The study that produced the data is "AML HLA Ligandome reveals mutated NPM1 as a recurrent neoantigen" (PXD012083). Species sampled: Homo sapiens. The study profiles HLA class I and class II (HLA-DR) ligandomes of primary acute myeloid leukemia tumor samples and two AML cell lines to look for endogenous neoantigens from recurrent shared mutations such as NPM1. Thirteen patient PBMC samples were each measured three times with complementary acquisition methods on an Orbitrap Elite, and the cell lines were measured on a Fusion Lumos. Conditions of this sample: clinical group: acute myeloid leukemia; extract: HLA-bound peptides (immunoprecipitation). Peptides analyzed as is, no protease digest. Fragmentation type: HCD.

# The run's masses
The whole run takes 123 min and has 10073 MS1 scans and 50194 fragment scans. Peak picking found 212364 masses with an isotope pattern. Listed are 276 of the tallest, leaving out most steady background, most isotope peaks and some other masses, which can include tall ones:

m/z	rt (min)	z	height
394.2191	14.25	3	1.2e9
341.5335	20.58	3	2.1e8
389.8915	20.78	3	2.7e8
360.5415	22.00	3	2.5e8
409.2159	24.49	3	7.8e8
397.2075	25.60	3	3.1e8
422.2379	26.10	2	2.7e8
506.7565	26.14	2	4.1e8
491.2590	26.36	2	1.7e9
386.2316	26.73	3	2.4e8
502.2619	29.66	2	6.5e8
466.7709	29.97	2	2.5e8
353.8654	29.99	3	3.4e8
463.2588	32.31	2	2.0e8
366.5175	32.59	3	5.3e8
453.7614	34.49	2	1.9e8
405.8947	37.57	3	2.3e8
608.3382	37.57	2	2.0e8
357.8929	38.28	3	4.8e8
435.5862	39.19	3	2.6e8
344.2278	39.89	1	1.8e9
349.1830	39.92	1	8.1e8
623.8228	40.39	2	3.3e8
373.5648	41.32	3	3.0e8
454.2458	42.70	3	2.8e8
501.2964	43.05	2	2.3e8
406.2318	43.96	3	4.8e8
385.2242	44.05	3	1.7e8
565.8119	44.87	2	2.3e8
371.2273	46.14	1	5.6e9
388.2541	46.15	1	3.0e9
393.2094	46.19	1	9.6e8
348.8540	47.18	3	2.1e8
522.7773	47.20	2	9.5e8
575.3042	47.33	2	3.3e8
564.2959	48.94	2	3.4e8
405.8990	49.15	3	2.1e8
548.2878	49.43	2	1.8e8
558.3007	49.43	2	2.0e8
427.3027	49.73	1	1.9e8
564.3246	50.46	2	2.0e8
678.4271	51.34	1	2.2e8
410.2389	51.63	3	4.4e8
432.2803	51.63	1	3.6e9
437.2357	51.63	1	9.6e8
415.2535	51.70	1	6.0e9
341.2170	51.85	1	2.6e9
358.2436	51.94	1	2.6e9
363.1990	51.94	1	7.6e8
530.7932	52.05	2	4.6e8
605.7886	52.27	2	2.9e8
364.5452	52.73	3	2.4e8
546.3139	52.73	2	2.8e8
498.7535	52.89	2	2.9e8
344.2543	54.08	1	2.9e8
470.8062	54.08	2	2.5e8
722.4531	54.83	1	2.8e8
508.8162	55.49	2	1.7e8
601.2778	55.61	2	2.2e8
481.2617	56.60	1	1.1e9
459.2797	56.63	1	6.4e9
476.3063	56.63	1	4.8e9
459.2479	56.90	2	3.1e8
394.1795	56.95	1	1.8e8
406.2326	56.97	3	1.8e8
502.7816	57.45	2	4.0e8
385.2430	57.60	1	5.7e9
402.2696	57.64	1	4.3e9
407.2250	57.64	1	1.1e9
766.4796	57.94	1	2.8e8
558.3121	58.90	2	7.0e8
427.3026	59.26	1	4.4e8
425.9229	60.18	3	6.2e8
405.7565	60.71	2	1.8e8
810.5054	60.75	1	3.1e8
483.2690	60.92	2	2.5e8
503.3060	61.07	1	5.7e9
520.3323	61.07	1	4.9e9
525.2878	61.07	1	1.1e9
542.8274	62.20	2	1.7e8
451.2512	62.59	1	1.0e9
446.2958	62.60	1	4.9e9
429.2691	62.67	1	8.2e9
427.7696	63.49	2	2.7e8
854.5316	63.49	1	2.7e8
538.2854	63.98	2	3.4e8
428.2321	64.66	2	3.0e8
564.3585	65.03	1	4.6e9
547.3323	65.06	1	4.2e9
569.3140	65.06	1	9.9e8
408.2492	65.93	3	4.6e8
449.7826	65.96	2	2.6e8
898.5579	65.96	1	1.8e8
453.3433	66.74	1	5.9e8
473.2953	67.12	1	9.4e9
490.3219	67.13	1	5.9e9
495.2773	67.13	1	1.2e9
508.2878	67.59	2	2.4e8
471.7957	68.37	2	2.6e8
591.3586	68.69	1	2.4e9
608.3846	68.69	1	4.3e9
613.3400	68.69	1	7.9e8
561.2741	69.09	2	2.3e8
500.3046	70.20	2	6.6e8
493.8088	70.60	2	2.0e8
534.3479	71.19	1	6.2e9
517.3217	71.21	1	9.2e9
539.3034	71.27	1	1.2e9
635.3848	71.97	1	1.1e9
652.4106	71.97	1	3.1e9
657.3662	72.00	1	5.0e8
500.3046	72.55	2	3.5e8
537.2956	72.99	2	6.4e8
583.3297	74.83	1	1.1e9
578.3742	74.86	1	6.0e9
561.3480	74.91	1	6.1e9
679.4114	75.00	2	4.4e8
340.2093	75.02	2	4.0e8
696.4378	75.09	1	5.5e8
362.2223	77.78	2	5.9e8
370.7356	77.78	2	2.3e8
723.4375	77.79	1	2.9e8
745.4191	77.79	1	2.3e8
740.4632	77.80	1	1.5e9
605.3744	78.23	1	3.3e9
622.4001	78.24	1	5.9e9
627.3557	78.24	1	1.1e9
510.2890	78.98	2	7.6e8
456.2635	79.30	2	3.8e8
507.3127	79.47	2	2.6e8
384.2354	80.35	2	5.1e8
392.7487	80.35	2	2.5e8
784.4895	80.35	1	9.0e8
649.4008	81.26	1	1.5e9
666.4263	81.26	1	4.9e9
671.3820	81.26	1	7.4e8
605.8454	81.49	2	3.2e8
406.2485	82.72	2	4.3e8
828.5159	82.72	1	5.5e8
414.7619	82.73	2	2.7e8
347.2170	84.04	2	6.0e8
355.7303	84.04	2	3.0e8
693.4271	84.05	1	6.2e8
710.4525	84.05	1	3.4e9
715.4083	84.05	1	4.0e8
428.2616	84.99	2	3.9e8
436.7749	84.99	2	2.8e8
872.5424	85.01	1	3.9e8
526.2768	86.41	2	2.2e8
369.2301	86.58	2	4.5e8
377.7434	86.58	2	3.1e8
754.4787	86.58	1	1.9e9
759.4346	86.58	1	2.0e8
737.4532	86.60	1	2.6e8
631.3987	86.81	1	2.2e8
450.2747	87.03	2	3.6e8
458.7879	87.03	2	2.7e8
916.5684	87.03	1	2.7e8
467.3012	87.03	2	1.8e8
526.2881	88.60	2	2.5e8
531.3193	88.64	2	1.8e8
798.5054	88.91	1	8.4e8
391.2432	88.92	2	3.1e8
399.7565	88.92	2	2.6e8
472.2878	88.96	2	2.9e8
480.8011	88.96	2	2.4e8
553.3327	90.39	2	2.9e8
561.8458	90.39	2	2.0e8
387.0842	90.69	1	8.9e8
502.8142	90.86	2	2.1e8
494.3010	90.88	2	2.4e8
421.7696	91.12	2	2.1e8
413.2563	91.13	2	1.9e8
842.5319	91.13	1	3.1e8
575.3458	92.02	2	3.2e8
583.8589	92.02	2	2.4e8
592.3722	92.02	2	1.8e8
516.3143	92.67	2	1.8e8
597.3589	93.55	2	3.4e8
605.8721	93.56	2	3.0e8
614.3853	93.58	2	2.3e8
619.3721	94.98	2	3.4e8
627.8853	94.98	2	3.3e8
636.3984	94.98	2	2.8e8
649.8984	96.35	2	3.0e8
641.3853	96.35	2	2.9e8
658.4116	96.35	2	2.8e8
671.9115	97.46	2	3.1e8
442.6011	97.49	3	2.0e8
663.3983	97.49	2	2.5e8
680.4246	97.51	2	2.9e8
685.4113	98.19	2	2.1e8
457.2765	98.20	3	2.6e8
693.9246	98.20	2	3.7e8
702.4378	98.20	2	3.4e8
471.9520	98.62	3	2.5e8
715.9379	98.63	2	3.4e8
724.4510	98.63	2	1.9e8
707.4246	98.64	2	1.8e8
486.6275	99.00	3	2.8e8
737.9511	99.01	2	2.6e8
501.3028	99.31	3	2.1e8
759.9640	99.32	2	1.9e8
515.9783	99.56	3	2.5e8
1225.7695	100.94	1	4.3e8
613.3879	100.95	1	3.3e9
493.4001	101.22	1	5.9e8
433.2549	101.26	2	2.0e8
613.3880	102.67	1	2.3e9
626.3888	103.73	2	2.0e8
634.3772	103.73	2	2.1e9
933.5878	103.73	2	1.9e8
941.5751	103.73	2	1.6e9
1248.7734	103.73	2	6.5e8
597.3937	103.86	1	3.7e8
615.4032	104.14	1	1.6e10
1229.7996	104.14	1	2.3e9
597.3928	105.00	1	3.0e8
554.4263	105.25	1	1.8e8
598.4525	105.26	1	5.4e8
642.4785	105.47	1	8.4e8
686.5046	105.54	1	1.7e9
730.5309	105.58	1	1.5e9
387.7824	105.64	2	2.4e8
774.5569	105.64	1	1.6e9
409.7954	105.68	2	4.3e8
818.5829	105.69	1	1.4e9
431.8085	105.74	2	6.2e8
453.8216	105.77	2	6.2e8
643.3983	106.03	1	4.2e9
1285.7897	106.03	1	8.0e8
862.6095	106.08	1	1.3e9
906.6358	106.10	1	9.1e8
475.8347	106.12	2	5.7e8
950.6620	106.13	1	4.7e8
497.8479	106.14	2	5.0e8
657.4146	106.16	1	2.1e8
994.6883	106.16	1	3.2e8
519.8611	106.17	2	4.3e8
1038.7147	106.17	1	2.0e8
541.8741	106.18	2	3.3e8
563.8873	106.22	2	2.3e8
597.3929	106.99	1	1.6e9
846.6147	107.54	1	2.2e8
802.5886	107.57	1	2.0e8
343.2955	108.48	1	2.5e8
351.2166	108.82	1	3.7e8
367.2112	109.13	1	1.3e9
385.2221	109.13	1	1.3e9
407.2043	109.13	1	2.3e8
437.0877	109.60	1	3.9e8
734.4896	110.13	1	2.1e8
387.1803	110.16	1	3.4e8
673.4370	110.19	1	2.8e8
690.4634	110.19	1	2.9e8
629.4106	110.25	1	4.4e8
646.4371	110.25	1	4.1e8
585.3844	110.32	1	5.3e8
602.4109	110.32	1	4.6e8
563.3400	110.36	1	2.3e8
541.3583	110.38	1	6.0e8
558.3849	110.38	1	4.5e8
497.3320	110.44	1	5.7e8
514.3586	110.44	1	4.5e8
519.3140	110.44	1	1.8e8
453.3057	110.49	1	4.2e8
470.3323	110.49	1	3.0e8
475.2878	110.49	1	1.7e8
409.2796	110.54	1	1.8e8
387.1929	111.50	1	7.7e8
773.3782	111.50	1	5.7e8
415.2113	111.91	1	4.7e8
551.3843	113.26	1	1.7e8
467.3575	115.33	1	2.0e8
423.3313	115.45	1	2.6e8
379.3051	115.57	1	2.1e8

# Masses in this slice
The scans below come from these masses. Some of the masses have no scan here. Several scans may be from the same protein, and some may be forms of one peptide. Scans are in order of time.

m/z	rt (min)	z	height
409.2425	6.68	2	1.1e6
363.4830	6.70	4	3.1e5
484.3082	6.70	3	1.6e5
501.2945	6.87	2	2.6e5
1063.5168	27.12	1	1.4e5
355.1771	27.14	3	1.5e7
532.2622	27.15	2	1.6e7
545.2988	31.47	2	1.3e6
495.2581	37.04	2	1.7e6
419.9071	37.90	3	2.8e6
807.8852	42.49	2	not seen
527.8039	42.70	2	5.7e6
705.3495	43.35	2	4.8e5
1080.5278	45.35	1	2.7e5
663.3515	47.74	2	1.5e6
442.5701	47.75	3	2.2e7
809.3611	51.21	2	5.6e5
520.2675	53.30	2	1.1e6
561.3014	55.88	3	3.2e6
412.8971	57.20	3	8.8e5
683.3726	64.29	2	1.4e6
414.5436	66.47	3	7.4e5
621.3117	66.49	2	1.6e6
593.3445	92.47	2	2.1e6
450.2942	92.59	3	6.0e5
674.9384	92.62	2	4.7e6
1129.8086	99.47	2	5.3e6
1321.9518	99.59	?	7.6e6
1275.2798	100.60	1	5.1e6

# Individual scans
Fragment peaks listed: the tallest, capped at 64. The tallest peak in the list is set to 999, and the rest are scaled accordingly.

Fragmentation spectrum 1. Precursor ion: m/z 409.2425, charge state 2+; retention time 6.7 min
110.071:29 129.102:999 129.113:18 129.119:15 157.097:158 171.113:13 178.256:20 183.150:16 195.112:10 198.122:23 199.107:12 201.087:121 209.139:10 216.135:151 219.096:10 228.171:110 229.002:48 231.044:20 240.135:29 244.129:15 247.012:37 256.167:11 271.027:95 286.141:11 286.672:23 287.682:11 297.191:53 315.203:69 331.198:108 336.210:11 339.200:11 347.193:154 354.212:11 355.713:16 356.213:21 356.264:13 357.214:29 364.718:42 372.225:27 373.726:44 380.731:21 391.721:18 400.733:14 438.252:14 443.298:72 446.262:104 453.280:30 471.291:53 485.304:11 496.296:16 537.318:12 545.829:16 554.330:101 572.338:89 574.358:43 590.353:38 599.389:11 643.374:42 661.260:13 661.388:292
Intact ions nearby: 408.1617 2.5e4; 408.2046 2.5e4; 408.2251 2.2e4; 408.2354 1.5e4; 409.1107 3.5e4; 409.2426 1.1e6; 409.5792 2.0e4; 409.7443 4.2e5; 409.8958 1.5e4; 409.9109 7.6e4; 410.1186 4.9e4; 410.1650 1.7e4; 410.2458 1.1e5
Assignments: 219.096 (y2 +EA) | 347.193 (y3 +K) | 446.262 (y4 +V) | 574.358 (y5 +K) | 287.682 (y5++) | 661.388 (y6 +S) | 331.198 (y6++) | 380.731 (y7++ +V) | 157.097 (b2 +GV) | 244.129 (b3 +S) | 372.225 (b4 +K) | 471.291 (b5 +V) | 599.389 (b6 +K) | 364.718 (b7++ +E) | 201.087 (y2-H2O) | 643.374 (y6-H2O) | 354.212 (b4-H2O) | 453.280 (b5-H2O) | 355.713 (b7-H2O++) | 129.102 (a2) | 216.135 (a3) | 443.298 (a5) | 400.733 (prec-NH3++) | 228.171 (int KV) | 297.191 (int VSK-H2O) | 315.203 (int VSK) | 339.200 (int VKE-H2O) | 356.264 (int KVK) | 357.214 (int VKE)
Top candidate: GVSKVKEA, probability 99%
From: Beta-casein (CSN2, P02666, Bos taurus), a common contaminant

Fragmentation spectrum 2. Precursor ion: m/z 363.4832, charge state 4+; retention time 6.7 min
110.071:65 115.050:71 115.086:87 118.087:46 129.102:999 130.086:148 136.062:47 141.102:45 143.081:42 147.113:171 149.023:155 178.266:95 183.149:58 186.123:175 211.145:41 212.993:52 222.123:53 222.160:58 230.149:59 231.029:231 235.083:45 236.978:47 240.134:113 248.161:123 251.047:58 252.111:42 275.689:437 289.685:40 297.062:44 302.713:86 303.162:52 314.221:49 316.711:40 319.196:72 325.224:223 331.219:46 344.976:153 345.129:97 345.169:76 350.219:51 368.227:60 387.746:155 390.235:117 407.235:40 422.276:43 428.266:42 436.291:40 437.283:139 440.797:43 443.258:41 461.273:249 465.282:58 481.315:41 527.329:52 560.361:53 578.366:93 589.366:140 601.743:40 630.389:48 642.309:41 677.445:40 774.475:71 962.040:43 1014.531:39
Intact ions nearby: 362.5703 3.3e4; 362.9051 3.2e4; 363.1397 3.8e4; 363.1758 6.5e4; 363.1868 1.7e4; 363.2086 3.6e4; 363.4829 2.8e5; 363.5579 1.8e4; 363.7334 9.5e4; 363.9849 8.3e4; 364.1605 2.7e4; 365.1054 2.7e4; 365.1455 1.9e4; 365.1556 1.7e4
Assignments: 147.113 (y1 +K) | 248.161 (y2 +T) | 319.196 (y3 +A) | 390.235 (y4 +A) | 461.273 (y5 +A) | 589.366 (y6 +K) | 774.475 (y8 +GK) | 387.746 (y8++) | 437.283 (y9++ +V) | 240.134 (b2 +(-17.03)-QK) | 368.227 (b3 +K) | 465.282 (b4 +P) | 578.366 (b5 +L) | 289.685 (b5++) | 677.445 (b6 +V) | 129.102 (y1-H2O) | 130.086 (y1-NH3) | 230.149 (y2-H2O) | 443.258 (y5-H2O) | 222.123 (b2-H2O) | 350.219 (b3-H2O) | 560.361 (b5-H2O) | 314.221 (int GKK)
Top candidate: (-17.03)-QKKPLVGKKAAATK, probability 99%
From: Large ribosomal subunit protein uL4 (RPL4, P36578)

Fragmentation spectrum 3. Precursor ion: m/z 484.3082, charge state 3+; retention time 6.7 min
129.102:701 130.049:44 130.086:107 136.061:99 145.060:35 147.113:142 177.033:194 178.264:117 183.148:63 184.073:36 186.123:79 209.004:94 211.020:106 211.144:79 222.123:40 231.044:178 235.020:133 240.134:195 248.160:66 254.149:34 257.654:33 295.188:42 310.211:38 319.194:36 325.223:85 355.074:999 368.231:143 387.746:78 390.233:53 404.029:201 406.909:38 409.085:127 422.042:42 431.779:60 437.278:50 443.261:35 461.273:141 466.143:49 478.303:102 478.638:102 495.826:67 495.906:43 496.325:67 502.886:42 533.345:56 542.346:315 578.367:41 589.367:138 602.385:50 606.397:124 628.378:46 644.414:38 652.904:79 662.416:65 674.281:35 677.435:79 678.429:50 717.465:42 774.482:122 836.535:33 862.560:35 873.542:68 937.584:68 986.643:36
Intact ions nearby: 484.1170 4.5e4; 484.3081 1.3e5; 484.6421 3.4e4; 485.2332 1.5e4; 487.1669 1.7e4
The same neutral mass as scan 2, at another charge and at about the same time. Shared peaks include scan 2's y2, y3, y4, y5, y6, y8, y8++ and y9++.
Assignments: 147.113 (y1 +K) | 248.160 (y2 +T) | 319.194 (y3 +A) | 390.233 (y4 +A) | 461.273 (y5 +A) | 589.367 (y6 +K) | 295.188 (y6++) | 717.465 (y7 +K) | 774.482 (y8 +G) | 387.746 (y8++) | 873.542 (y9 +V) | 437.278 (y9++) | 986.643 (y10 +L) | 542.346 (y11++ +P) | 606.397 (y12++ +K) | 240.134 (b2 +(-17.03)-QK) | 368.231 (b3 +K) | 578.367 (b5 +PL) | 677.435 (b6 +V) | 862.560 (b8 +GK) | 431.779 (b8++) | 495.826 (b9++ +K) | 602.385 (b12++ +AAA) | 652.904 (b13++ +T) | 129.102 (y1-H2O) | 130.086 (y1-NH3) | 443.261 (y5-H2O) | 533.345 (y11-H2O++) | 222.123 (b2-H2O) | 478.303 (prec-H2O+++) | 478.638 (prec-NH3+++) | 310.211 (int PLV) | 496.325 (b9++ 13C)
Top candidate: (-17.03)-QKKPLVGKKAAATK, probability 99%
From: Large ribosomal subunit protein uL4 (RPL4, P36578)

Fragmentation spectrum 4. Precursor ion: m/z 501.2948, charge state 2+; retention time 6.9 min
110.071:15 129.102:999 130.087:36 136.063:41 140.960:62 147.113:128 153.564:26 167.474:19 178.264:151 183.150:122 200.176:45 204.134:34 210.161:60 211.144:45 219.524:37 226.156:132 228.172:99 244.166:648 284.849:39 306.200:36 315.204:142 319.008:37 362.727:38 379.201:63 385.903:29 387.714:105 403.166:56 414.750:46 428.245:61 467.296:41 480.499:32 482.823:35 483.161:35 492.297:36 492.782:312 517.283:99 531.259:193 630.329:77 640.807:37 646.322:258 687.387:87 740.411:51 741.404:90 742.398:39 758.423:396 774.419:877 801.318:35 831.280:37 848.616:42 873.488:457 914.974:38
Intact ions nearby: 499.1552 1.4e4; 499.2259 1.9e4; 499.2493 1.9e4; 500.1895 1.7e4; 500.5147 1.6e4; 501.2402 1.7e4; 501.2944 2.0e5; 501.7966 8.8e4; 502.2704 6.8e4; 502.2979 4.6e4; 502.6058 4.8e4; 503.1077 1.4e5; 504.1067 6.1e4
Assignments: 147.113 (y1 +K) | 244.166 (y2 +P) | 315.204 (y3 +A) | 517.283 (y5 +AM) | 646.322 (y6 +E) | 774.419 (y7 +K) | 387.714 (y7++) | 873.488 (y8 +V) | 228.172 (b2 +KV) | 687.387 (b6) | 758.423 (b7 +A) | 428.245 (b8++ +P) | 129.102 (y1-H2O) | 130.087 (y1-NH3) | 226.156 (y2-H2O) | 379.201 (y7-NH3++) | 210.161 (b2-H2O) | 211.144 (b2-NH3) | 467.296 (b4-H2O) | 740.411 (b7-H2O) | 741.404 (b7-NH3) | 200.176 (a2) | 492.782 (prec-NH3++) | 403.166 (int EAMA)
Top candidate: KVKEAMAPK, probability 99%
From: Beta-casein (CSN2, P02666, Bos taurus), a common contaminant

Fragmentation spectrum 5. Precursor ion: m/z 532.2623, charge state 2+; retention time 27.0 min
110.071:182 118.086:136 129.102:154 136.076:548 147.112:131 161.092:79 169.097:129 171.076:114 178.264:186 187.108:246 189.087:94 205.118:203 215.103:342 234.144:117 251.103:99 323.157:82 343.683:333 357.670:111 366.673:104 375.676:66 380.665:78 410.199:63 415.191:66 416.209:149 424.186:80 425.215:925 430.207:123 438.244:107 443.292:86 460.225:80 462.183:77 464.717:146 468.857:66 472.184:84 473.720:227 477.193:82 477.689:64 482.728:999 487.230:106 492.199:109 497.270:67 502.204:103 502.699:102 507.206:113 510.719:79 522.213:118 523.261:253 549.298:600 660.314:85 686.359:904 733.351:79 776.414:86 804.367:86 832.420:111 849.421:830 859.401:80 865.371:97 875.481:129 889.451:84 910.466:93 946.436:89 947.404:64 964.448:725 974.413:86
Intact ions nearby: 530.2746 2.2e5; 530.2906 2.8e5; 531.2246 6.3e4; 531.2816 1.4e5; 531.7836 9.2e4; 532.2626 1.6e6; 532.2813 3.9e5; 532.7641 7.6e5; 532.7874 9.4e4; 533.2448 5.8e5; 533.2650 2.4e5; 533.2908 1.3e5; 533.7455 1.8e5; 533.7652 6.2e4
Assignments: 118.086 (y1 +V) | 205.118 (y2 +S) | 549.298 (y5 +RST) | 686.359 (y6 +H) | 343.683 (y6++) | 849.421 (y7 +Y) | 425.215 (y7++) | 964.448 (y8 +D) | 482.728 (y8++) | 215.103 (b2 +VD) | 859.401 (b7) | 430.207 (b7++) | 946.436 (b8 +S) | 473.720 (b8++) | 416.209 (y7-H2O++) | 464.717 (b8-H2O++) | 187.108 (a2) | 523.261 (prec-H2O++) | 161.092 (int ST-CO) | 171.076 (int ST-H2O) | 189.087 (int ST) | 110.071 (imm H) | 136.076 (imm Y)
Top candidate: VDYHRSTSV, probability 99%
From: Growth factor receptor-bound protein 2 (GRB2, P62993)

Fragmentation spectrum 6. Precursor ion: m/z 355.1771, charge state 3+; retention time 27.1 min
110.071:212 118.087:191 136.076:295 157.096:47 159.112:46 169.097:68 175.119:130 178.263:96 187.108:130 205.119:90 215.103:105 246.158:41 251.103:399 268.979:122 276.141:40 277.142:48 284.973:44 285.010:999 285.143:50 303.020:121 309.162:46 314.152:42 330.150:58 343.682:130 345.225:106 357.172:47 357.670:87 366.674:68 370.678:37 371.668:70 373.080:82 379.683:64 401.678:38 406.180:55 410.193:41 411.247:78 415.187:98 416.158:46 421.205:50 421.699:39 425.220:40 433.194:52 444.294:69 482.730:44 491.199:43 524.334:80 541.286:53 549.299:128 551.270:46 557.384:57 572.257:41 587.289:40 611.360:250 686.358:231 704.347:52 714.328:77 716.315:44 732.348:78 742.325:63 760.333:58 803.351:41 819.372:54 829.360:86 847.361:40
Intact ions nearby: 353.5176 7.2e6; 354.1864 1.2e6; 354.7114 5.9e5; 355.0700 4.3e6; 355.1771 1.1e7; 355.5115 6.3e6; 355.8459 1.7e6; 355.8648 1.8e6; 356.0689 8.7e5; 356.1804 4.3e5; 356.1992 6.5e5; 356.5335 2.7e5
The same neutral mass as scan 5, in a different charge state and at about the same time. Recurring here: scan 5's b2, y1, y2, y5, y6, y6++ and y8++.
Assignments: 118.087 (y1 +V) | 205.119 (y2 +S) | 549.299 (y5 +RST) | 686.358 (y6 +H) | 343.682 (y6++) | 482.730 (y8++ +DY) | 215.103 (b2 +VD) | 379.683 (b6++) | 370.678 (b6-H2O++) | 421.205 (b7-H2O++) | 187.108 (a2) | 416.158 (int DYH) | 572.257 (int DYHR) | 110.071 (imm H) | 136.076 (imm Y)
Top candidate: VDYHRSTSV, probability 99%
From: Growth factor receptor-bound protein 2 (GRB2, P62993)

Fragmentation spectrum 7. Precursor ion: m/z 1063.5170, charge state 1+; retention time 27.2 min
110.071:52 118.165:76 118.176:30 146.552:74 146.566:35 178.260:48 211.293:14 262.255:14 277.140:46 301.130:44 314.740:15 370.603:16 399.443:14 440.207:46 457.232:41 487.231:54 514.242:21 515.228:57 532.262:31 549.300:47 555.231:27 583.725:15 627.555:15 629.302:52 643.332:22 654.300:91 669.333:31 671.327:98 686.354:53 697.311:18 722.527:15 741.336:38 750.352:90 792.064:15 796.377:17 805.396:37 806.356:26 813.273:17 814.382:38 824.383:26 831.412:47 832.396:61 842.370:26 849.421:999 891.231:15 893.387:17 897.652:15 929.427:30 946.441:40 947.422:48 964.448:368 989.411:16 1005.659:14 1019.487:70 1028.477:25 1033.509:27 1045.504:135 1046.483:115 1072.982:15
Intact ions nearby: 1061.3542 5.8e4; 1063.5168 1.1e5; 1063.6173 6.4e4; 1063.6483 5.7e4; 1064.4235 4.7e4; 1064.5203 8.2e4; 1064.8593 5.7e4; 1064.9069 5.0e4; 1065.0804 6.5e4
Same neutral mass as scan 5, at another charge and at about the same time. Shared peaks include scan 5's b8, y5, y6, y7 and y8.
Assignments: 549.300 (y5) | 686.354 (y6 +H) | 849.421 (y7 +Y) | 964.448 (y8 +D) | 515.228 (b4) | 671.327 (b5 +R) | 946.441 (b8 +STS) | 669.333 (y6-NH3) | 831.412 (y7-H2O) | 832.396 (y7-NH3) | 947.422 (y8-NH3) | 654.300 (b5-NH3) | 741.336 (b6-NH3) | 487.231 (a4) | 643.332 (a5) | 1045.504 (prec-H2O) | 1046.483 (prec-NH3) | 301.130 (int YH) | 457.232 (int YHR) | 110.071 (imm H)
Top candidate: VDYHRSTSV, probability 99%
From: Growth factor receptor-bound protein 2 (GRB2, P62993)

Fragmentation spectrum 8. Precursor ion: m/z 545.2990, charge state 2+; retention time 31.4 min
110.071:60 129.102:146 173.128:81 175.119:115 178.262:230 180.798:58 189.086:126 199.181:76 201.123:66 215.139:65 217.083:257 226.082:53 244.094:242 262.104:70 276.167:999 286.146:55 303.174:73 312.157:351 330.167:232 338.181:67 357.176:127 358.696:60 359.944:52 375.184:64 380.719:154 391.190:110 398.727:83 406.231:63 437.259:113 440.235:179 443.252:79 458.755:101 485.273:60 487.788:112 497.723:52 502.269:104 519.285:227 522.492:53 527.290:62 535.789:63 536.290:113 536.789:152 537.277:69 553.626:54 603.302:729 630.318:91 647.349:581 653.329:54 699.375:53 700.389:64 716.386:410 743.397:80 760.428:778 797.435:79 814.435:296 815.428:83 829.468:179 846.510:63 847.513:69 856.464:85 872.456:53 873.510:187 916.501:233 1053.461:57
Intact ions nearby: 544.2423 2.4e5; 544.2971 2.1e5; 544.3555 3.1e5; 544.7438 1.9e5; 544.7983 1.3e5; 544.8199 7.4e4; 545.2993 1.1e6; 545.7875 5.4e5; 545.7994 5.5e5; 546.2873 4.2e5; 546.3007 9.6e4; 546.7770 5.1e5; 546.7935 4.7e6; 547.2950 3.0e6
Assignments: 175.119 (y1 +R) | 276.167 (y2 +T) | 391.190 (y3 +D) | 519.285 (y4 +K) | 647.349 (y5 +Q) | 760.428 (y6 +L) | 380.719 (y6++) | 873.510 (y7 +I) | 437.259 (y7++) | 487.788 (y8++ +T) | 217.083 (b2 +DT) | 330.167 (b3 +I) | 443.252 (b4 +L) | 814.435 (b7 +QKD) | 502.269 (y4-NH3) | 630.318 (y5-NH3) | 743.397 (y6-NH3) | 312.157 (b3-H2O) | 189.086 (a2) | 536.290 (prec-H2O++) | 536.789 (prec-NH3++) | 215.139 (int TI) | 485.273 (int LQKD)
Top candidate: DTILQKDTR, probability 99%
From: Eukaryotic translation initiation factor 2 subunit 2 (EIF2S2, P20042)

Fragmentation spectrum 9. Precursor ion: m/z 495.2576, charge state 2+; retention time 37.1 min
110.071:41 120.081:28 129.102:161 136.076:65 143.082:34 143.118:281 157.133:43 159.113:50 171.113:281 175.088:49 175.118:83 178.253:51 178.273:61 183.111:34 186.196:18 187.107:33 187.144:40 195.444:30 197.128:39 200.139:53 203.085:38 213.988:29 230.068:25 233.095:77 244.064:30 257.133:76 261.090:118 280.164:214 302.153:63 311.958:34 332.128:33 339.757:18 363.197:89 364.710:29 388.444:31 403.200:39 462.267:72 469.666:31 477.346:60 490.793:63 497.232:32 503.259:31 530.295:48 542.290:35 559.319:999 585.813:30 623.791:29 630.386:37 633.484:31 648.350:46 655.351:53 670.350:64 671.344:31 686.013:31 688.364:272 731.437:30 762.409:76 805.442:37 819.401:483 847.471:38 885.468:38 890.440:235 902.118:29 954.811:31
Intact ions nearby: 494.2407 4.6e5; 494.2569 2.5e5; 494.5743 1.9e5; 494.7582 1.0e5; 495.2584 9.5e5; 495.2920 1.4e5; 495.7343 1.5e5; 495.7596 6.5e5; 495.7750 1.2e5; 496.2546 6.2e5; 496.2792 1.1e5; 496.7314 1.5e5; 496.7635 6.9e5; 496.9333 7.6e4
Assignments: 175.118 (y1 +R) | 363.197 (y3 +ST) | 462.267 (y4 +V) | 559.319 (y5 +P) | 280.164 (y5++) | 688.364 (y6 +E) | 819.401 (y7 +M) | 890.440 (y8 +A) | 171.113 (b2 +VA) | 302.153 (b3 +M) | 542.290 (y5-NH3) | 670.350 (y6-H2O) | 143.118 (a2) | 159.113 (int VS-CO) | 175.088 (int AM-CO) | 187.107 (int VS) | 197.128 (int PV) | 203.085 (int AM) | 233.095 (int ME-CO) | 261.090 (int ME) | 332.128 (int AME)
Top candidate: VAMEPVSTR, probability 99%
From: E3 ubiquitin-protein ligase SHPRH (SHPRH, Q149N8)

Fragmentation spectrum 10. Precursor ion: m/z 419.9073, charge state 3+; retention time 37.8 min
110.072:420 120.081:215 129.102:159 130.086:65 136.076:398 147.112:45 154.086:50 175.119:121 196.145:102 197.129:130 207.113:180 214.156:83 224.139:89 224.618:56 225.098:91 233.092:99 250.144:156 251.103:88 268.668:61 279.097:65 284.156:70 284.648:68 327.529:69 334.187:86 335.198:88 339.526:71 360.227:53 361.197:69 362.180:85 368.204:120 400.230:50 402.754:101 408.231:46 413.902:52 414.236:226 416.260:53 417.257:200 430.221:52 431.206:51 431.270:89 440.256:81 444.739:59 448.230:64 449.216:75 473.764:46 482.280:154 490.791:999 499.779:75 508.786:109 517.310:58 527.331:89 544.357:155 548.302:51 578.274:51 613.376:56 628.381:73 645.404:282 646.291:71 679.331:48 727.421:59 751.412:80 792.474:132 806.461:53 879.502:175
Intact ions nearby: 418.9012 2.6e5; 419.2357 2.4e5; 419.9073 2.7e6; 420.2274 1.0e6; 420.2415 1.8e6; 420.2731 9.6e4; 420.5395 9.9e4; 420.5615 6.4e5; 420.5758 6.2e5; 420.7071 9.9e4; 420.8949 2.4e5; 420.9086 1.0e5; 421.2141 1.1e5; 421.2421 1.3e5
Assignments: 147.112 (y1 +K) | 431.270 (y3 +RQ) | 544.357 (y4 +L) | 645.404 (y5 +T) | 792.474 (y6 +F) | 879.502 (y7 +S) | 440.256 (y7++) | 508.786 (y8++ +H) | 339.526 (y8+++) | 129.102 (y1-H2O) | 130.086 (y1-NH3) | 527.331 (y4-NH3) | 628.381 (y5-NH3) | 499.779 (y8-H2O++) | 224.139 (b2-H2O) | 361.197 (b3-H2O) | 362.180 (b3-NH3) | 448.230 (b4-H2O) | 449.216 (b4-NH3) | 224.618 (b4-H2O++) | 214.156 (a2) | 413.902 (prec-H2O+++) | 414.236 (prec-NH3+++) | 110.072 (imm H) | 120.081 (imm F)
Top candidate: QLHSFTLRQK, probability 99%
From: Leukocyte immunoglobulin-like receptor subfamily B member 4 (LILRB4, Q8NHJ6)
Another precursor seems to contribute: YDPRNPVNKR [z=3] - 175.119 (y1) | 279.097 (b2) | 417.257 (y3) | 613.376 (y5) | 646.291 (b5) | 727.421 (y6)

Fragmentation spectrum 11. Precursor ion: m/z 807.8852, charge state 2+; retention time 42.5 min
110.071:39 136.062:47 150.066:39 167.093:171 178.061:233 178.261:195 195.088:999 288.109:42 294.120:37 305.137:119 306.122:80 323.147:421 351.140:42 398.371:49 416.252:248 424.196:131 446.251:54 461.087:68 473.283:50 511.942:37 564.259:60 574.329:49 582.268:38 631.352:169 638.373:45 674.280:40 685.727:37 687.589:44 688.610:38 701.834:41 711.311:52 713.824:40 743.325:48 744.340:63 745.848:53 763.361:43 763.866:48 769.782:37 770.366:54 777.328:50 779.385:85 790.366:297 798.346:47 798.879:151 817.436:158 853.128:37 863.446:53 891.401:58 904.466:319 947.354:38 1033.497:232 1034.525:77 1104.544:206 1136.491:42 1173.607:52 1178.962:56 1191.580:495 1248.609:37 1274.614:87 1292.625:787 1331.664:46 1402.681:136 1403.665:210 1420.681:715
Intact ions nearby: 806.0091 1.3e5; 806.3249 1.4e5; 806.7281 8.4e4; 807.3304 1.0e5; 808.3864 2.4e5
Assignments: 473.283 (y5) | 574.329 (y6 +T) | 631.352 (y7 +G) | 817.436 (y8 +W) | 904.466 (y9 +S) | 1033.497 (y10 +E) | 1104.544 (y11 +A) | 1191.580 (y12 +S) | 1292.625 (y13 +T) | 1420.681 (y14 +Q) | 779.385 (y15++ +H) | 195.088 (b2 +GH) | 323.147 (b3 +Q) | 424.196 (b4 +T) | 582.268 (b6 +SA) | 711.311 (b7 +E) | 798.346 (b8 +S) | 713.824 (b14++) | 763.361 (b15++ +V) | 1274.614 (y13-H2O) | 1402.681 (y14-H2O) | 1403.665 (y14-NH3) | 701.834 (y14-H2O++) | 770.366 (y15-H2O++) | 305.137 (b3-H2O) | 306.122 (b3-NH3) | 564.259 (b6-H2O) | 167.093 (a2) | 798.879 (prec-H2O++) | 110.071 (imm H) | 763.866 (b15++ 13C)
Top candidate: GHQTSAESWGTGRAVA, probability 99%
From: Large ribosomal subunit protein uL4 (RPL4, P36578)

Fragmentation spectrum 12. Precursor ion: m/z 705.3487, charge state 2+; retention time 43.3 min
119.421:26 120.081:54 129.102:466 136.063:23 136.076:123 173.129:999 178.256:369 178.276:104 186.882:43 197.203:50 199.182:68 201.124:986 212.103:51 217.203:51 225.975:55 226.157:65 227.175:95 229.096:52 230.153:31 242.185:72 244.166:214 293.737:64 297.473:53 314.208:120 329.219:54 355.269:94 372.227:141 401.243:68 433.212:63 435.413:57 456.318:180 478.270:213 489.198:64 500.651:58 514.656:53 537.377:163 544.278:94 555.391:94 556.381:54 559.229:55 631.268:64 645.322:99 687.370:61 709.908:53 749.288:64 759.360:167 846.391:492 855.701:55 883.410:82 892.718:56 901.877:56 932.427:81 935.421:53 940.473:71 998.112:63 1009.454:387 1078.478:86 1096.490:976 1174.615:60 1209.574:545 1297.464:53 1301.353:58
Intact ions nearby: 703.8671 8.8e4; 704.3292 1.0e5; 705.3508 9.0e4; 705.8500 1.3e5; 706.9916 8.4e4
Assignments: 244.166 (y2 +PK) | 372.227 (y4 +GA) | 544.278 (y6 +GD) | 645.322 (y7 +T) | 759.360 (y8 +N) | 846.391 (y9 +S) | 1009.454 (y10 +Y) | 1096.490 (y11 +S) | 1209.574 (y12 +I) | 201.124 (b2 +TV) | 314.208 (b3 +I) | 401.243 (b4 +S) | 129.102 (y1-H2O) | 226.157 (y2-H2O) | 1078.478 (b11-NH3) | 173.129 (a2) | 136.076 (imm Y)
Top candidate: TVISYSNTGDGAPK, probability 99%
From: Myeloid leukemia factor 2 (MLF2, Q15773)

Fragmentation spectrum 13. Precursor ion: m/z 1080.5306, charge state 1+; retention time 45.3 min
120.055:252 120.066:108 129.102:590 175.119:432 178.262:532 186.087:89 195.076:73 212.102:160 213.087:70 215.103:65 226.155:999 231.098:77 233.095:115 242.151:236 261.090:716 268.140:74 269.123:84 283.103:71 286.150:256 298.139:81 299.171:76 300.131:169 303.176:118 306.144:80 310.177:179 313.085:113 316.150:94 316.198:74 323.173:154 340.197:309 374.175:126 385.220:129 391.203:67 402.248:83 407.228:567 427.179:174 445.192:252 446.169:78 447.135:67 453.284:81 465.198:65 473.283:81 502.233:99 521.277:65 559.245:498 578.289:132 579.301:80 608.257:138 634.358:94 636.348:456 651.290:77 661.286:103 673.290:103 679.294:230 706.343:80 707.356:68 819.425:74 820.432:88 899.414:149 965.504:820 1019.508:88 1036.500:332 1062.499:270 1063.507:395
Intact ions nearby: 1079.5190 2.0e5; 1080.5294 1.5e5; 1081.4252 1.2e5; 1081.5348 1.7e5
Assignments: 175.119 (y1 +R) | 303.176 (y2 +Q) | 402.248 (y3 +V) | 473.283 (y4 +A) | 636.348 (y5 +Y) | 965.504 (y8 +VTE) | 215.103 (b2 +DV) | 316.150 (b3 +T) | 445.192 (b4 +E) | 608.257 (b5 +Y) | 679.294 (b6 +A) | 427.179 (b4-H2O) | 661.286 (b6-H2O) | 1063.507 (prec-NH3) | 299.171 (int AVQ) | 465.198 (int TEYA)
Top candidate: DVTEYAVQR, probability 99%
From: TRIO and F-actin-binding protein (TRIOBP, Q9H2D6)

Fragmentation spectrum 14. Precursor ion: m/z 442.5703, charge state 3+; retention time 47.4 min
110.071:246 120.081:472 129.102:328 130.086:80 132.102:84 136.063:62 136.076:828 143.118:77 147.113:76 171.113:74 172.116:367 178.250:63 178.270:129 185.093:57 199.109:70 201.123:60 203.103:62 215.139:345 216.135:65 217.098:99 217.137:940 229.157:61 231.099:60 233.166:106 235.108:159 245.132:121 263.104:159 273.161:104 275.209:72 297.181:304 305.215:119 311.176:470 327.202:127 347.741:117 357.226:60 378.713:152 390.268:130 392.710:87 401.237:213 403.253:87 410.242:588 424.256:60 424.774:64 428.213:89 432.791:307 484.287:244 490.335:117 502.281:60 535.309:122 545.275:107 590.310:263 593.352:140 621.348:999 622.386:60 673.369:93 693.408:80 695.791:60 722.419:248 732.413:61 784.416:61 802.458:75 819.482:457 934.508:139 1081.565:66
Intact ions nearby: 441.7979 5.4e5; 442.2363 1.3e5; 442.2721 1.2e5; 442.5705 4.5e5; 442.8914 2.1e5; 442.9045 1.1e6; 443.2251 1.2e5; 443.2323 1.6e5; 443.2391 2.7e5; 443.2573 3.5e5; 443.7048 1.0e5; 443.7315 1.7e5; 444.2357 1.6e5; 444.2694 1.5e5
Assignments: 147.113 (y1 +K) | 275.209 (y2 +K) | 490.335 (y4 +SK) | 722.419 (y6 +TM) | 819.482 (y7 +P) | 410.242 (y7++) | 934.508 (y8 +D) | 1081.565 (y9 +F) | 245.132 (b2 +MI) | 590.310 (b10++) | 129.102 (y1-H2O) | 130.086 (y1-NH3) | 802.458 (y7-NH3) | 401.237 (y7-H2O++) | 217.137 (a2) | 545.275 (int PTMSK) | 673.369 (int PTMSKK) | 120.081 (imm F)
Top candidate: MIFDPTMSKKK, probability 99%
From: Eukaryotic translation initiation factor 2 subunit 2 (EIF2S2, P20042)

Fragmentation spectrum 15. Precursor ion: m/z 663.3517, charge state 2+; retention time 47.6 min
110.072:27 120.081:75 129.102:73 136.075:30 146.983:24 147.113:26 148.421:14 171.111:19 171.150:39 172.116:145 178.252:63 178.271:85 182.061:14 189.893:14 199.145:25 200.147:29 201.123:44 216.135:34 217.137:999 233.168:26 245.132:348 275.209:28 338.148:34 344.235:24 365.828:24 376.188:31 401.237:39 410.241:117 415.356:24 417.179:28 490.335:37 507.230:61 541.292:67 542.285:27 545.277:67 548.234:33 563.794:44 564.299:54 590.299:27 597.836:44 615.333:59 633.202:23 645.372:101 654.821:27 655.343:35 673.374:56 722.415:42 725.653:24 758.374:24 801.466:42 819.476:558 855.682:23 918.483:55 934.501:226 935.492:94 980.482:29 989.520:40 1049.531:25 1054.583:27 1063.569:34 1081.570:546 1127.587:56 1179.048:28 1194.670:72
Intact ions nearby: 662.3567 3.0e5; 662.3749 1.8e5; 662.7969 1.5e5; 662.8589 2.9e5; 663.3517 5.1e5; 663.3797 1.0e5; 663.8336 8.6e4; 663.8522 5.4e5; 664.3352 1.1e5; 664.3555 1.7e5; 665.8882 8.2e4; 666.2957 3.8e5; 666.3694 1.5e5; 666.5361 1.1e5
Same neutral mass as scan 14, in a different charge state and at about the same time. Recurring here: that scan's y1, y2, y4, y6, y7, y7++, y8 and y9.
Assignments: 147.113 (y1 +K) | 275.209 (y2 +K) | 490.335 (y4 +SK) | 722.415 (y6 +TM) | 819.476 (y7 +P) | 410.241 (y7++) | 934.501 (y8 +D) | 1081.570 (y9 +F) | 541.292 (y9++) | 1194.670 (y10 +I) | 597.836 (y10++) | 245.132 (b2 +MI) | 507.230 (b4 +FD) | 590.299 (b10++) | 129.102 (y1-H2O) | 801.466 (y7-H2O) | 401.237 (y7-H2O++) | 1063.569 (y9-H2O) | 217.137 (a2) | 216.135 (int SK) | 376.188 (int IFD) | 417.179 (int PTMS) | 545.277 (int PTMSK) | 673.374 (int PTMSKK) | 120.081 (imm F)
Top candidate: MIFDPTMSKKK, probability 99%
From: Eukaryotic translation initiation factor 2 subunit 2 (EIF2S2, P20042)

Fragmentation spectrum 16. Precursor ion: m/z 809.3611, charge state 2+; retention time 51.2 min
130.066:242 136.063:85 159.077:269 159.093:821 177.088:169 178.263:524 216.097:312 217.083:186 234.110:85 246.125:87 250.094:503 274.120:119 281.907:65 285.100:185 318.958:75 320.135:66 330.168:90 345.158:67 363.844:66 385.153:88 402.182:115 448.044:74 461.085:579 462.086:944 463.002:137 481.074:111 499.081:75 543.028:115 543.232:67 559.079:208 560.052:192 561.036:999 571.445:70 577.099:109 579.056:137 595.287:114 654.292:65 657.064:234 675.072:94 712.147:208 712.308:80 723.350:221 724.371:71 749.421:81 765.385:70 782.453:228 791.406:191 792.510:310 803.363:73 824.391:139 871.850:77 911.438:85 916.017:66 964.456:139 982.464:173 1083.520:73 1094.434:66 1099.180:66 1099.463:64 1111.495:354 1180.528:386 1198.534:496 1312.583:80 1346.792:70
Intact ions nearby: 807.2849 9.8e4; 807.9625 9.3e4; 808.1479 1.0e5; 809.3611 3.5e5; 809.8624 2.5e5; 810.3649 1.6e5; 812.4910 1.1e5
Assignments: 177.088 (y2 +TG) | 234.110 (y3 +G) | 217.083 (b2 +SE) | 330.168 (b3 +L) | 595.287 (b6 +AGH) | 723.350 (b7 +Q) | 824.391 (b8 +T) | 982.464 (b10 +SA) | 1198.534 (b12 +ES) | 159.077 (y2-H2O) | 216.097 (y3-H2O) | 402.182 (y4-H2O) | 964.456 (b10-H2O) | 1180.528 (b12-H2O) | 345.158 (int WGT) | 159.093 (imm W)
Top candidate: SELAGHQTSAESWGTG, probability 99%
From: Large ribosomal subunit protein uL4 (RPL4, P36578)

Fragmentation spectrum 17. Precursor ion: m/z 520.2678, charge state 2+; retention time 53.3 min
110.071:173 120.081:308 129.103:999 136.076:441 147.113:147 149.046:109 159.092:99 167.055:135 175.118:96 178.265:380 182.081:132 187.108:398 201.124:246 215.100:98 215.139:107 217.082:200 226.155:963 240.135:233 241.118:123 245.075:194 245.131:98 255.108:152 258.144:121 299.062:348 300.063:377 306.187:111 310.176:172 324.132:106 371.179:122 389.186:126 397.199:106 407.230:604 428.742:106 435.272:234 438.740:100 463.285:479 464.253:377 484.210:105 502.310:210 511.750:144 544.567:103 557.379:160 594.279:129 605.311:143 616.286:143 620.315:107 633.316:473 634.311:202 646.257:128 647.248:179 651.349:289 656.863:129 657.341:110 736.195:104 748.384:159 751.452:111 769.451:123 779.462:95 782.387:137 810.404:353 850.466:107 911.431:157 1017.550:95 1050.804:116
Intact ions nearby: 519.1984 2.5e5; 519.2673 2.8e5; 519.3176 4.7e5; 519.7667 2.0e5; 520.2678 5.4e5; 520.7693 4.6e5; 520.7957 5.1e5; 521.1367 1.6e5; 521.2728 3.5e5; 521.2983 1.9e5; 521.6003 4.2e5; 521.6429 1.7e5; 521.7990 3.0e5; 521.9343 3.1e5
Assignments: 182.081 (y1 +Y) | 310.176 (y2 +K) | 407.230 (y3 +P) | 651.349 (y5 +PF) | 782.387 (y6 +M) | 911.431 (y7 +E) | 258.144 (b2 +KE) | 389.186 (b3 +M) | 633.316 (b5 +PF) | 240.135 (b2-H2O) | 241.118 (b2-NH3) | 371.179 (b3-H2O) | 616.286 (b5-NH3) | 605.311 (a5) | 511.750 (prec-NH3++) | 120.081 (imm F) | 136.076 (imm Y)
Top candidate: KEMPFPKY, probability 99%
From: Beta-casein (CSN2, P02666, Bos taurus), a common contaminant

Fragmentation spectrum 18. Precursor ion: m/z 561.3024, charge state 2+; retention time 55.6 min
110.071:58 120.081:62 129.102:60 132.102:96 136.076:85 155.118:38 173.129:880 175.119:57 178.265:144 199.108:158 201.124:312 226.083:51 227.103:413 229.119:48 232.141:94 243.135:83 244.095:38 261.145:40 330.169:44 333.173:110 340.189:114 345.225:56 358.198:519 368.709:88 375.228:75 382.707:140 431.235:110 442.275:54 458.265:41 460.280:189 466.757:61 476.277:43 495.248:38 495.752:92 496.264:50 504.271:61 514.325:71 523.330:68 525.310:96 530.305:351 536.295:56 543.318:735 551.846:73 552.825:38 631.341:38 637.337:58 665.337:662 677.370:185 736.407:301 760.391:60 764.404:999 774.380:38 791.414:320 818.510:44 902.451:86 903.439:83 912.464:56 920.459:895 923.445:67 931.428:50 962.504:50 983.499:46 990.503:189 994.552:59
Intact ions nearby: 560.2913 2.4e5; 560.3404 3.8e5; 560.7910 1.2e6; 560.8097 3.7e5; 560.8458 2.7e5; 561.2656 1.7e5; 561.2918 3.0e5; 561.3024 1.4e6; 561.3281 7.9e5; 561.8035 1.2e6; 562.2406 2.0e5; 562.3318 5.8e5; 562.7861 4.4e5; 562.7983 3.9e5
Assignments: 132.102 (y1 +L) | 261.145 (y2 +E) | 358.198 (y3 +P) | 536.295 (b4) | 665.337 (b5 +E) | 333.173 (b5++) | 764.404 (b6 +V) | 382.707 (b6++) | 431.235 (b7++ +P) | 990.503 (b8 +E) | 495.752 (b8++) | 243.135 (y2-H2O) | 340.189 (y3-H2O) | 736.407 (a6) | 962.504 (a8) | 110.071 (imm H)
Top candidate: HRIEEVPEL, probability 90%
From: Large ribosomal subunit protein uL4 (RPL4, P36578)

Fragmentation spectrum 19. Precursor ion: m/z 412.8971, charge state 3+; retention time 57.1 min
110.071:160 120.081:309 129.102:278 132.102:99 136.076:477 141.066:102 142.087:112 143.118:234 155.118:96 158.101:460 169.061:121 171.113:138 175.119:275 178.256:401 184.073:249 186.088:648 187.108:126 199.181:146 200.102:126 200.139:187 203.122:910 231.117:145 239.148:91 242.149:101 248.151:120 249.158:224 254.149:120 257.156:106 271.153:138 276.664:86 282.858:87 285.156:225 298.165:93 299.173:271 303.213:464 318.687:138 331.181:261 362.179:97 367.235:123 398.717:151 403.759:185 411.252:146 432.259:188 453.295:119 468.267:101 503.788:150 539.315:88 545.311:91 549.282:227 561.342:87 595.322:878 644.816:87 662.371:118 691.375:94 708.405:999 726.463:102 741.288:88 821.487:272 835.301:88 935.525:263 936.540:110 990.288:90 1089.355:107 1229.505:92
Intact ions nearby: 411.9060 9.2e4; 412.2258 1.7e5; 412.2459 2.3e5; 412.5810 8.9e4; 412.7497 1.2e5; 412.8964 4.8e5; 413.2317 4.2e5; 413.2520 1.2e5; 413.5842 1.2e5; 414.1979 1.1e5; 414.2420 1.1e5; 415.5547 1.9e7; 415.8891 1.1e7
Assignments: 175.119 (y1 +R) | 303.213 (y2 +K) | 432.259 (y3 +E) | 595.322 (y4 +Y) | 298.165 (y4++) | 708.405 (y5 +L) | 821.487 (y6 +L) | 411.252 (y6++) | 935.525 (y7 +N) | 468.267 (y7++) | 503.788 (y8++ +A) | 231.117 (b2 +MV) | 691.375 (y5-NH3) | 203.122 (a2) | 143.118 (int VA-CO) | 171.113 (int VA) | 186.088 (int AN) | 285.156 (int VAN) | 299.173 (int ANL) | 136.076 (imm Y)
Top candidate: MVANLLYEKR, probability 99%
From: Proteasome subunit beta type-3 (PSMB3, P49720)

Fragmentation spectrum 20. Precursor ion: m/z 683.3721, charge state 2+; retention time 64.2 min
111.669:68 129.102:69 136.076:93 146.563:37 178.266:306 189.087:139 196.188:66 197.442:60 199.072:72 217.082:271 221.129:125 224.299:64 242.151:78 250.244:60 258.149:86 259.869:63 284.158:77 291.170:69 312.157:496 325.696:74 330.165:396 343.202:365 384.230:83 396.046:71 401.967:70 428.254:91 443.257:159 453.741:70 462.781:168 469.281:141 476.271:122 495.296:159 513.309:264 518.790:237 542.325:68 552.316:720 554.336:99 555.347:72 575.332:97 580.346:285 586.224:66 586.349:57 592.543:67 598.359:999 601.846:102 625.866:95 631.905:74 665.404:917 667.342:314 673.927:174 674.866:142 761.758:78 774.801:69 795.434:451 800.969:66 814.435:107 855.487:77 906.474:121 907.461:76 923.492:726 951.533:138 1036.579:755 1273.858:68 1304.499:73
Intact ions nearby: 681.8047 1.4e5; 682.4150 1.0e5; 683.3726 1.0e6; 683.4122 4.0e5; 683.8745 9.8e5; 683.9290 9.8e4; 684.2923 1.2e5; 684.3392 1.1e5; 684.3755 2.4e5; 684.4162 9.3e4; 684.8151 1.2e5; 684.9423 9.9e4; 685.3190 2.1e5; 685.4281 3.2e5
Compared with scan 8, the neutral mass is about 276.15 Da heavier. Shared peaks include scan 8's b2, b3, b4 and b7. Moved by the same mass: that scan's y2 to 552.316 (y4 here), y3 to 667.342 (y5 here), y4 to 795.434 (y6 here), y5 to 923.492 (y7 here), y6 to 1036.579 (y8 here).
Assignments: 552.316 (y4) | 667.342 (y5 +D) | 795.434 (y6 +K) | 923.492 (y7 +Q) | 1036.579 (y8 +L) | 518.790 (y8++) | 575.332 (y9++ +I) | 625.866 (y10++ +T) | 217.082 (b2 +DT) | 330.165 (b3 +I) | 443.257 (b4 +L) | 814.435 (b7 +QKD) | 906.474 (y7-NH3) | 453.741 (y7-NH3++) | 199.072 (b2-H2O) | 312.157 (b3-H2O) | 189.087 (a2) | 674.866 (prec-NH3++) | 242.151 (int LQ) | 136.076 (imm Y)
Top candidate: DTILQKDTRLY, probability 99%
From: Eukaryotic translation initiation factor 2 subunit 2 (EIF2S2, P20042)

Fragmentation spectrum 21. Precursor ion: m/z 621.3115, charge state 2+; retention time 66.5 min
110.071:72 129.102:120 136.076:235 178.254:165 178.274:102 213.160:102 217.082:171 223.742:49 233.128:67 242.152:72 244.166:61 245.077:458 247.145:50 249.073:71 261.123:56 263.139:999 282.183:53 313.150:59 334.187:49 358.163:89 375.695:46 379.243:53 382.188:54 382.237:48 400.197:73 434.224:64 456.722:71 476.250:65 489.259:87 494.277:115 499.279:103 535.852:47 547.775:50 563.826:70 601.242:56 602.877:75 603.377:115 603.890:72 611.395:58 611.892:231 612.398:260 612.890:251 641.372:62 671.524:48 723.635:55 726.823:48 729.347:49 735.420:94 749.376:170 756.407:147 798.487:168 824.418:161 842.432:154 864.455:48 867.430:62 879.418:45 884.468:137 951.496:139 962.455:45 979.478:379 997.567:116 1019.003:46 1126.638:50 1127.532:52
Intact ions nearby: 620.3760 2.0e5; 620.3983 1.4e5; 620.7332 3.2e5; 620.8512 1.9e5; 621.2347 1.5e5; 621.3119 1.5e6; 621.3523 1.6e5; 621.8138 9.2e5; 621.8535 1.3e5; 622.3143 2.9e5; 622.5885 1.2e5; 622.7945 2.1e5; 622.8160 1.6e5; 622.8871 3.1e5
Assignments: 263.139 (y2 +PF) | 400.197 (y3 +H) | 641.372 (y5 +KI) | 756.407 (y6 +D) | 884.468 (y7 +Q) | 499.279 (y8++ +L) | 245.077 (b2 +DE) | 358.163 (b3 +L) | 601.242 (b5 +QD) | 729.347 (b6 +K) | 842.432 (b7 +I) | 979.478 (b8 +H) | 382.188 (y3-H2O) | 867.430 (y7-NH3) | 434.224 (y7-NH3++) | 824.418 (b7-H2O) | 962.455 (b8-NH3) | 217.082 (a2) | 951.496 (a8) | 242.152 (int LQ) | 494.277 (int DKIH) | 110.071 (imm H)
Top candidate: DELQDKIHPF, probability 99%
From: Beta-casein (CSN2, P02666, Bos taurus), a common contaminant

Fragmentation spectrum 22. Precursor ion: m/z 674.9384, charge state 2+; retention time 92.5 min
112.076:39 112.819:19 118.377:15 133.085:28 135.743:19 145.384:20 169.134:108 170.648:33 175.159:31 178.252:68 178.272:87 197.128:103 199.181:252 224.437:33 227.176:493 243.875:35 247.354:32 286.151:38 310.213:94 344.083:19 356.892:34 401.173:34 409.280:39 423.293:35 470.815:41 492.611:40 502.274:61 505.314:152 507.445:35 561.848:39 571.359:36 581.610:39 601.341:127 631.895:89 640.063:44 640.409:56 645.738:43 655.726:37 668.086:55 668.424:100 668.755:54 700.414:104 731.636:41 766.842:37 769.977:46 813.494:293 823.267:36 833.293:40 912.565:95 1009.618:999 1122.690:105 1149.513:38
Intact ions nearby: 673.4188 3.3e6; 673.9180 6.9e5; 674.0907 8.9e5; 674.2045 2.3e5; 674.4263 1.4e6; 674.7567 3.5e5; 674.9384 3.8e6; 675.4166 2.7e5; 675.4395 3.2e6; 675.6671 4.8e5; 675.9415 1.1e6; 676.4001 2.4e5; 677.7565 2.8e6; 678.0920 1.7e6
Assignments: 502.274 (y4) | 601.341 (y5 +V) | 700.414 (y6 +V) | 813.494 (y7 +L) | 912.565 (y8 +V) | 1009.618 (y9 +P) | 505.314 (y9++) | 1122.690 (y10 +I) | 561.848 (y10++) | 227.176 (b2 +II) | 286.151 (y2-NH3) | 199.181 (a2) | 169.134 (int PV-CO) | 197.128 (int PV) | 310.213 (int IPV) | 409.280 (int PVLV)
Top candidate: IIIPVLVVQAQR, probability 99%
From: Interferon-induced transmembrane protein 2 (IFITM2, Q01629)

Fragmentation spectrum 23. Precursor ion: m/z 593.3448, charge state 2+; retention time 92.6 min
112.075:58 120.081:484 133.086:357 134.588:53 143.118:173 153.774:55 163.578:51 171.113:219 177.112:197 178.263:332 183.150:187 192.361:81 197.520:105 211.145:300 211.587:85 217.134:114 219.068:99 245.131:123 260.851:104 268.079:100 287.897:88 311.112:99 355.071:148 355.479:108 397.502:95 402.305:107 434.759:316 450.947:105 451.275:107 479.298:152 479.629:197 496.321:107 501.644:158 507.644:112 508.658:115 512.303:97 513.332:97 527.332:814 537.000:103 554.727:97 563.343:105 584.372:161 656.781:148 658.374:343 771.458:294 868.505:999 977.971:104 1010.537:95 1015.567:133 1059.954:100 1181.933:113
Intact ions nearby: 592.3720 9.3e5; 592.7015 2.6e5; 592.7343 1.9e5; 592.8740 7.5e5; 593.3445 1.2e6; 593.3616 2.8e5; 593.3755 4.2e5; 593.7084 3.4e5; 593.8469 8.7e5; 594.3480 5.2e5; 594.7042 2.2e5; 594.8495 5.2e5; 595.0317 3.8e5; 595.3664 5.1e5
Assignments: 527.332 (y5) | 658.374 (y6 +M) | 771.458 (y7 +L) | 868.505 (y8 +P) | 434.759 (y8++) | 171.113 (b2 +AV) | 143.118 (a2) | 183.150 (int PL-CO) | 211.145 (int PL) | 217.134 (int FP-CO) | 245.131 (int FP) | 120.081 (imm F)
Top candidate: AVFPLMPVVGR, probability 99%
From: GPI ethanolamine phosphate transferase 1 (PIGN, O95427)

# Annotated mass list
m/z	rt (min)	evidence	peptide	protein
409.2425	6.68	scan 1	GVSKVKEA	CSN2 of Bos taurus, a contaminant
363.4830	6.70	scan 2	(-17.03)-QKKPLVGKKAAATK	RPL4
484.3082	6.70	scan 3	(-17.03)-QKKPLVGKKAAATK	RPL4
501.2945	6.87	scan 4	KVKEAMAPK	CSN2 of Bos taurus, a contaminant
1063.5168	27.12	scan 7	VDYHRSTSV	GRB2
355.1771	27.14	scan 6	VDYHRSTSV	GRB2
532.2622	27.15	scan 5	VDYHRSTSV	GRB2
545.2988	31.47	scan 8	DTILQKDTR	EIF2S2
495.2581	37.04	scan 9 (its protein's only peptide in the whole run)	VAMEPVSTR	SHPRH (rests on one peptide)
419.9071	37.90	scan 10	QLHSFTLRQK	LILRB4
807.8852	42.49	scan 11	GHQTSAESWGTGRAVA	RPL4
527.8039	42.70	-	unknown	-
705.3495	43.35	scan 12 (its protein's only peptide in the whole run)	TVISYSNTGDGAPK	MLF2 (rests on one peptide)
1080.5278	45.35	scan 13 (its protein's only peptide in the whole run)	DVTEYAVQR	TRIOBP (rests on one peptide)
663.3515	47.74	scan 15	MIFDPTMSKKK	EIF2S2
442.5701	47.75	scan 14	MIFDPTMSKKK	EIF2S2
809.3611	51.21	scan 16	SELAGHQTSAESWGTG	RPL4
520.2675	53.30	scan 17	KEMPFPKY	CSN2 of Bos taurus, a contaminant
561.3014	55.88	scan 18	HRIEEVPEL	RPL4
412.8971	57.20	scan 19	MVANLLYEKR	PSMB3
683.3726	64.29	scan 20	DTILQKDTRLY	EIF2S2
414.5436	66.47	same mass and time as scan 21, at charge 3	DELQDKIHPF	CSN2 of Bos taurus, a contaminant
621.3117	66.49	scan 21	DELQDKIHPF	CSN2 of Bos taurus, a contaminant
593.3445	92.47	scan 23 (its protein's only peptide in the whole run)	AVFPLMPVVGR	PIGN (rests on one peptide)
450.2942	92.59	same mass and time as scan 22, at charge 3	IIIPVLVVQAQR	IFITM2
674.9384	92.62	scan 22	IIIPVLVVQAQR	IFITM2
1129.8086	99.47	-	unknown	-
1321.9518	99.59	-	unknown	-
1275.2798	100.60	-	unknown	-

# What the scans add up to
- Scans 1, 4, 17 and 21: 4 peptides of Beta-casein (CSN2, P02666, Bos taurus), a common contaminant. These scans cover residues 58-67, 109-120 and 122-129 of its 224 residues.
- Scans 2, 3, 11, 16 and 18: 4 peptides of Large ribosomal subunit protein uL4 (RPL4, P36578). These scans cover residues 55-74, 142-150 and 392-405 of its 427 residues.
- Scans 8, 14, 15 and 20: 3 peptides of Eukaryotic translation initiation factor 2 subunit 2 (EIF2S2, P20042). These scans cover residues 6-16 and 288-298 of its 333 residues.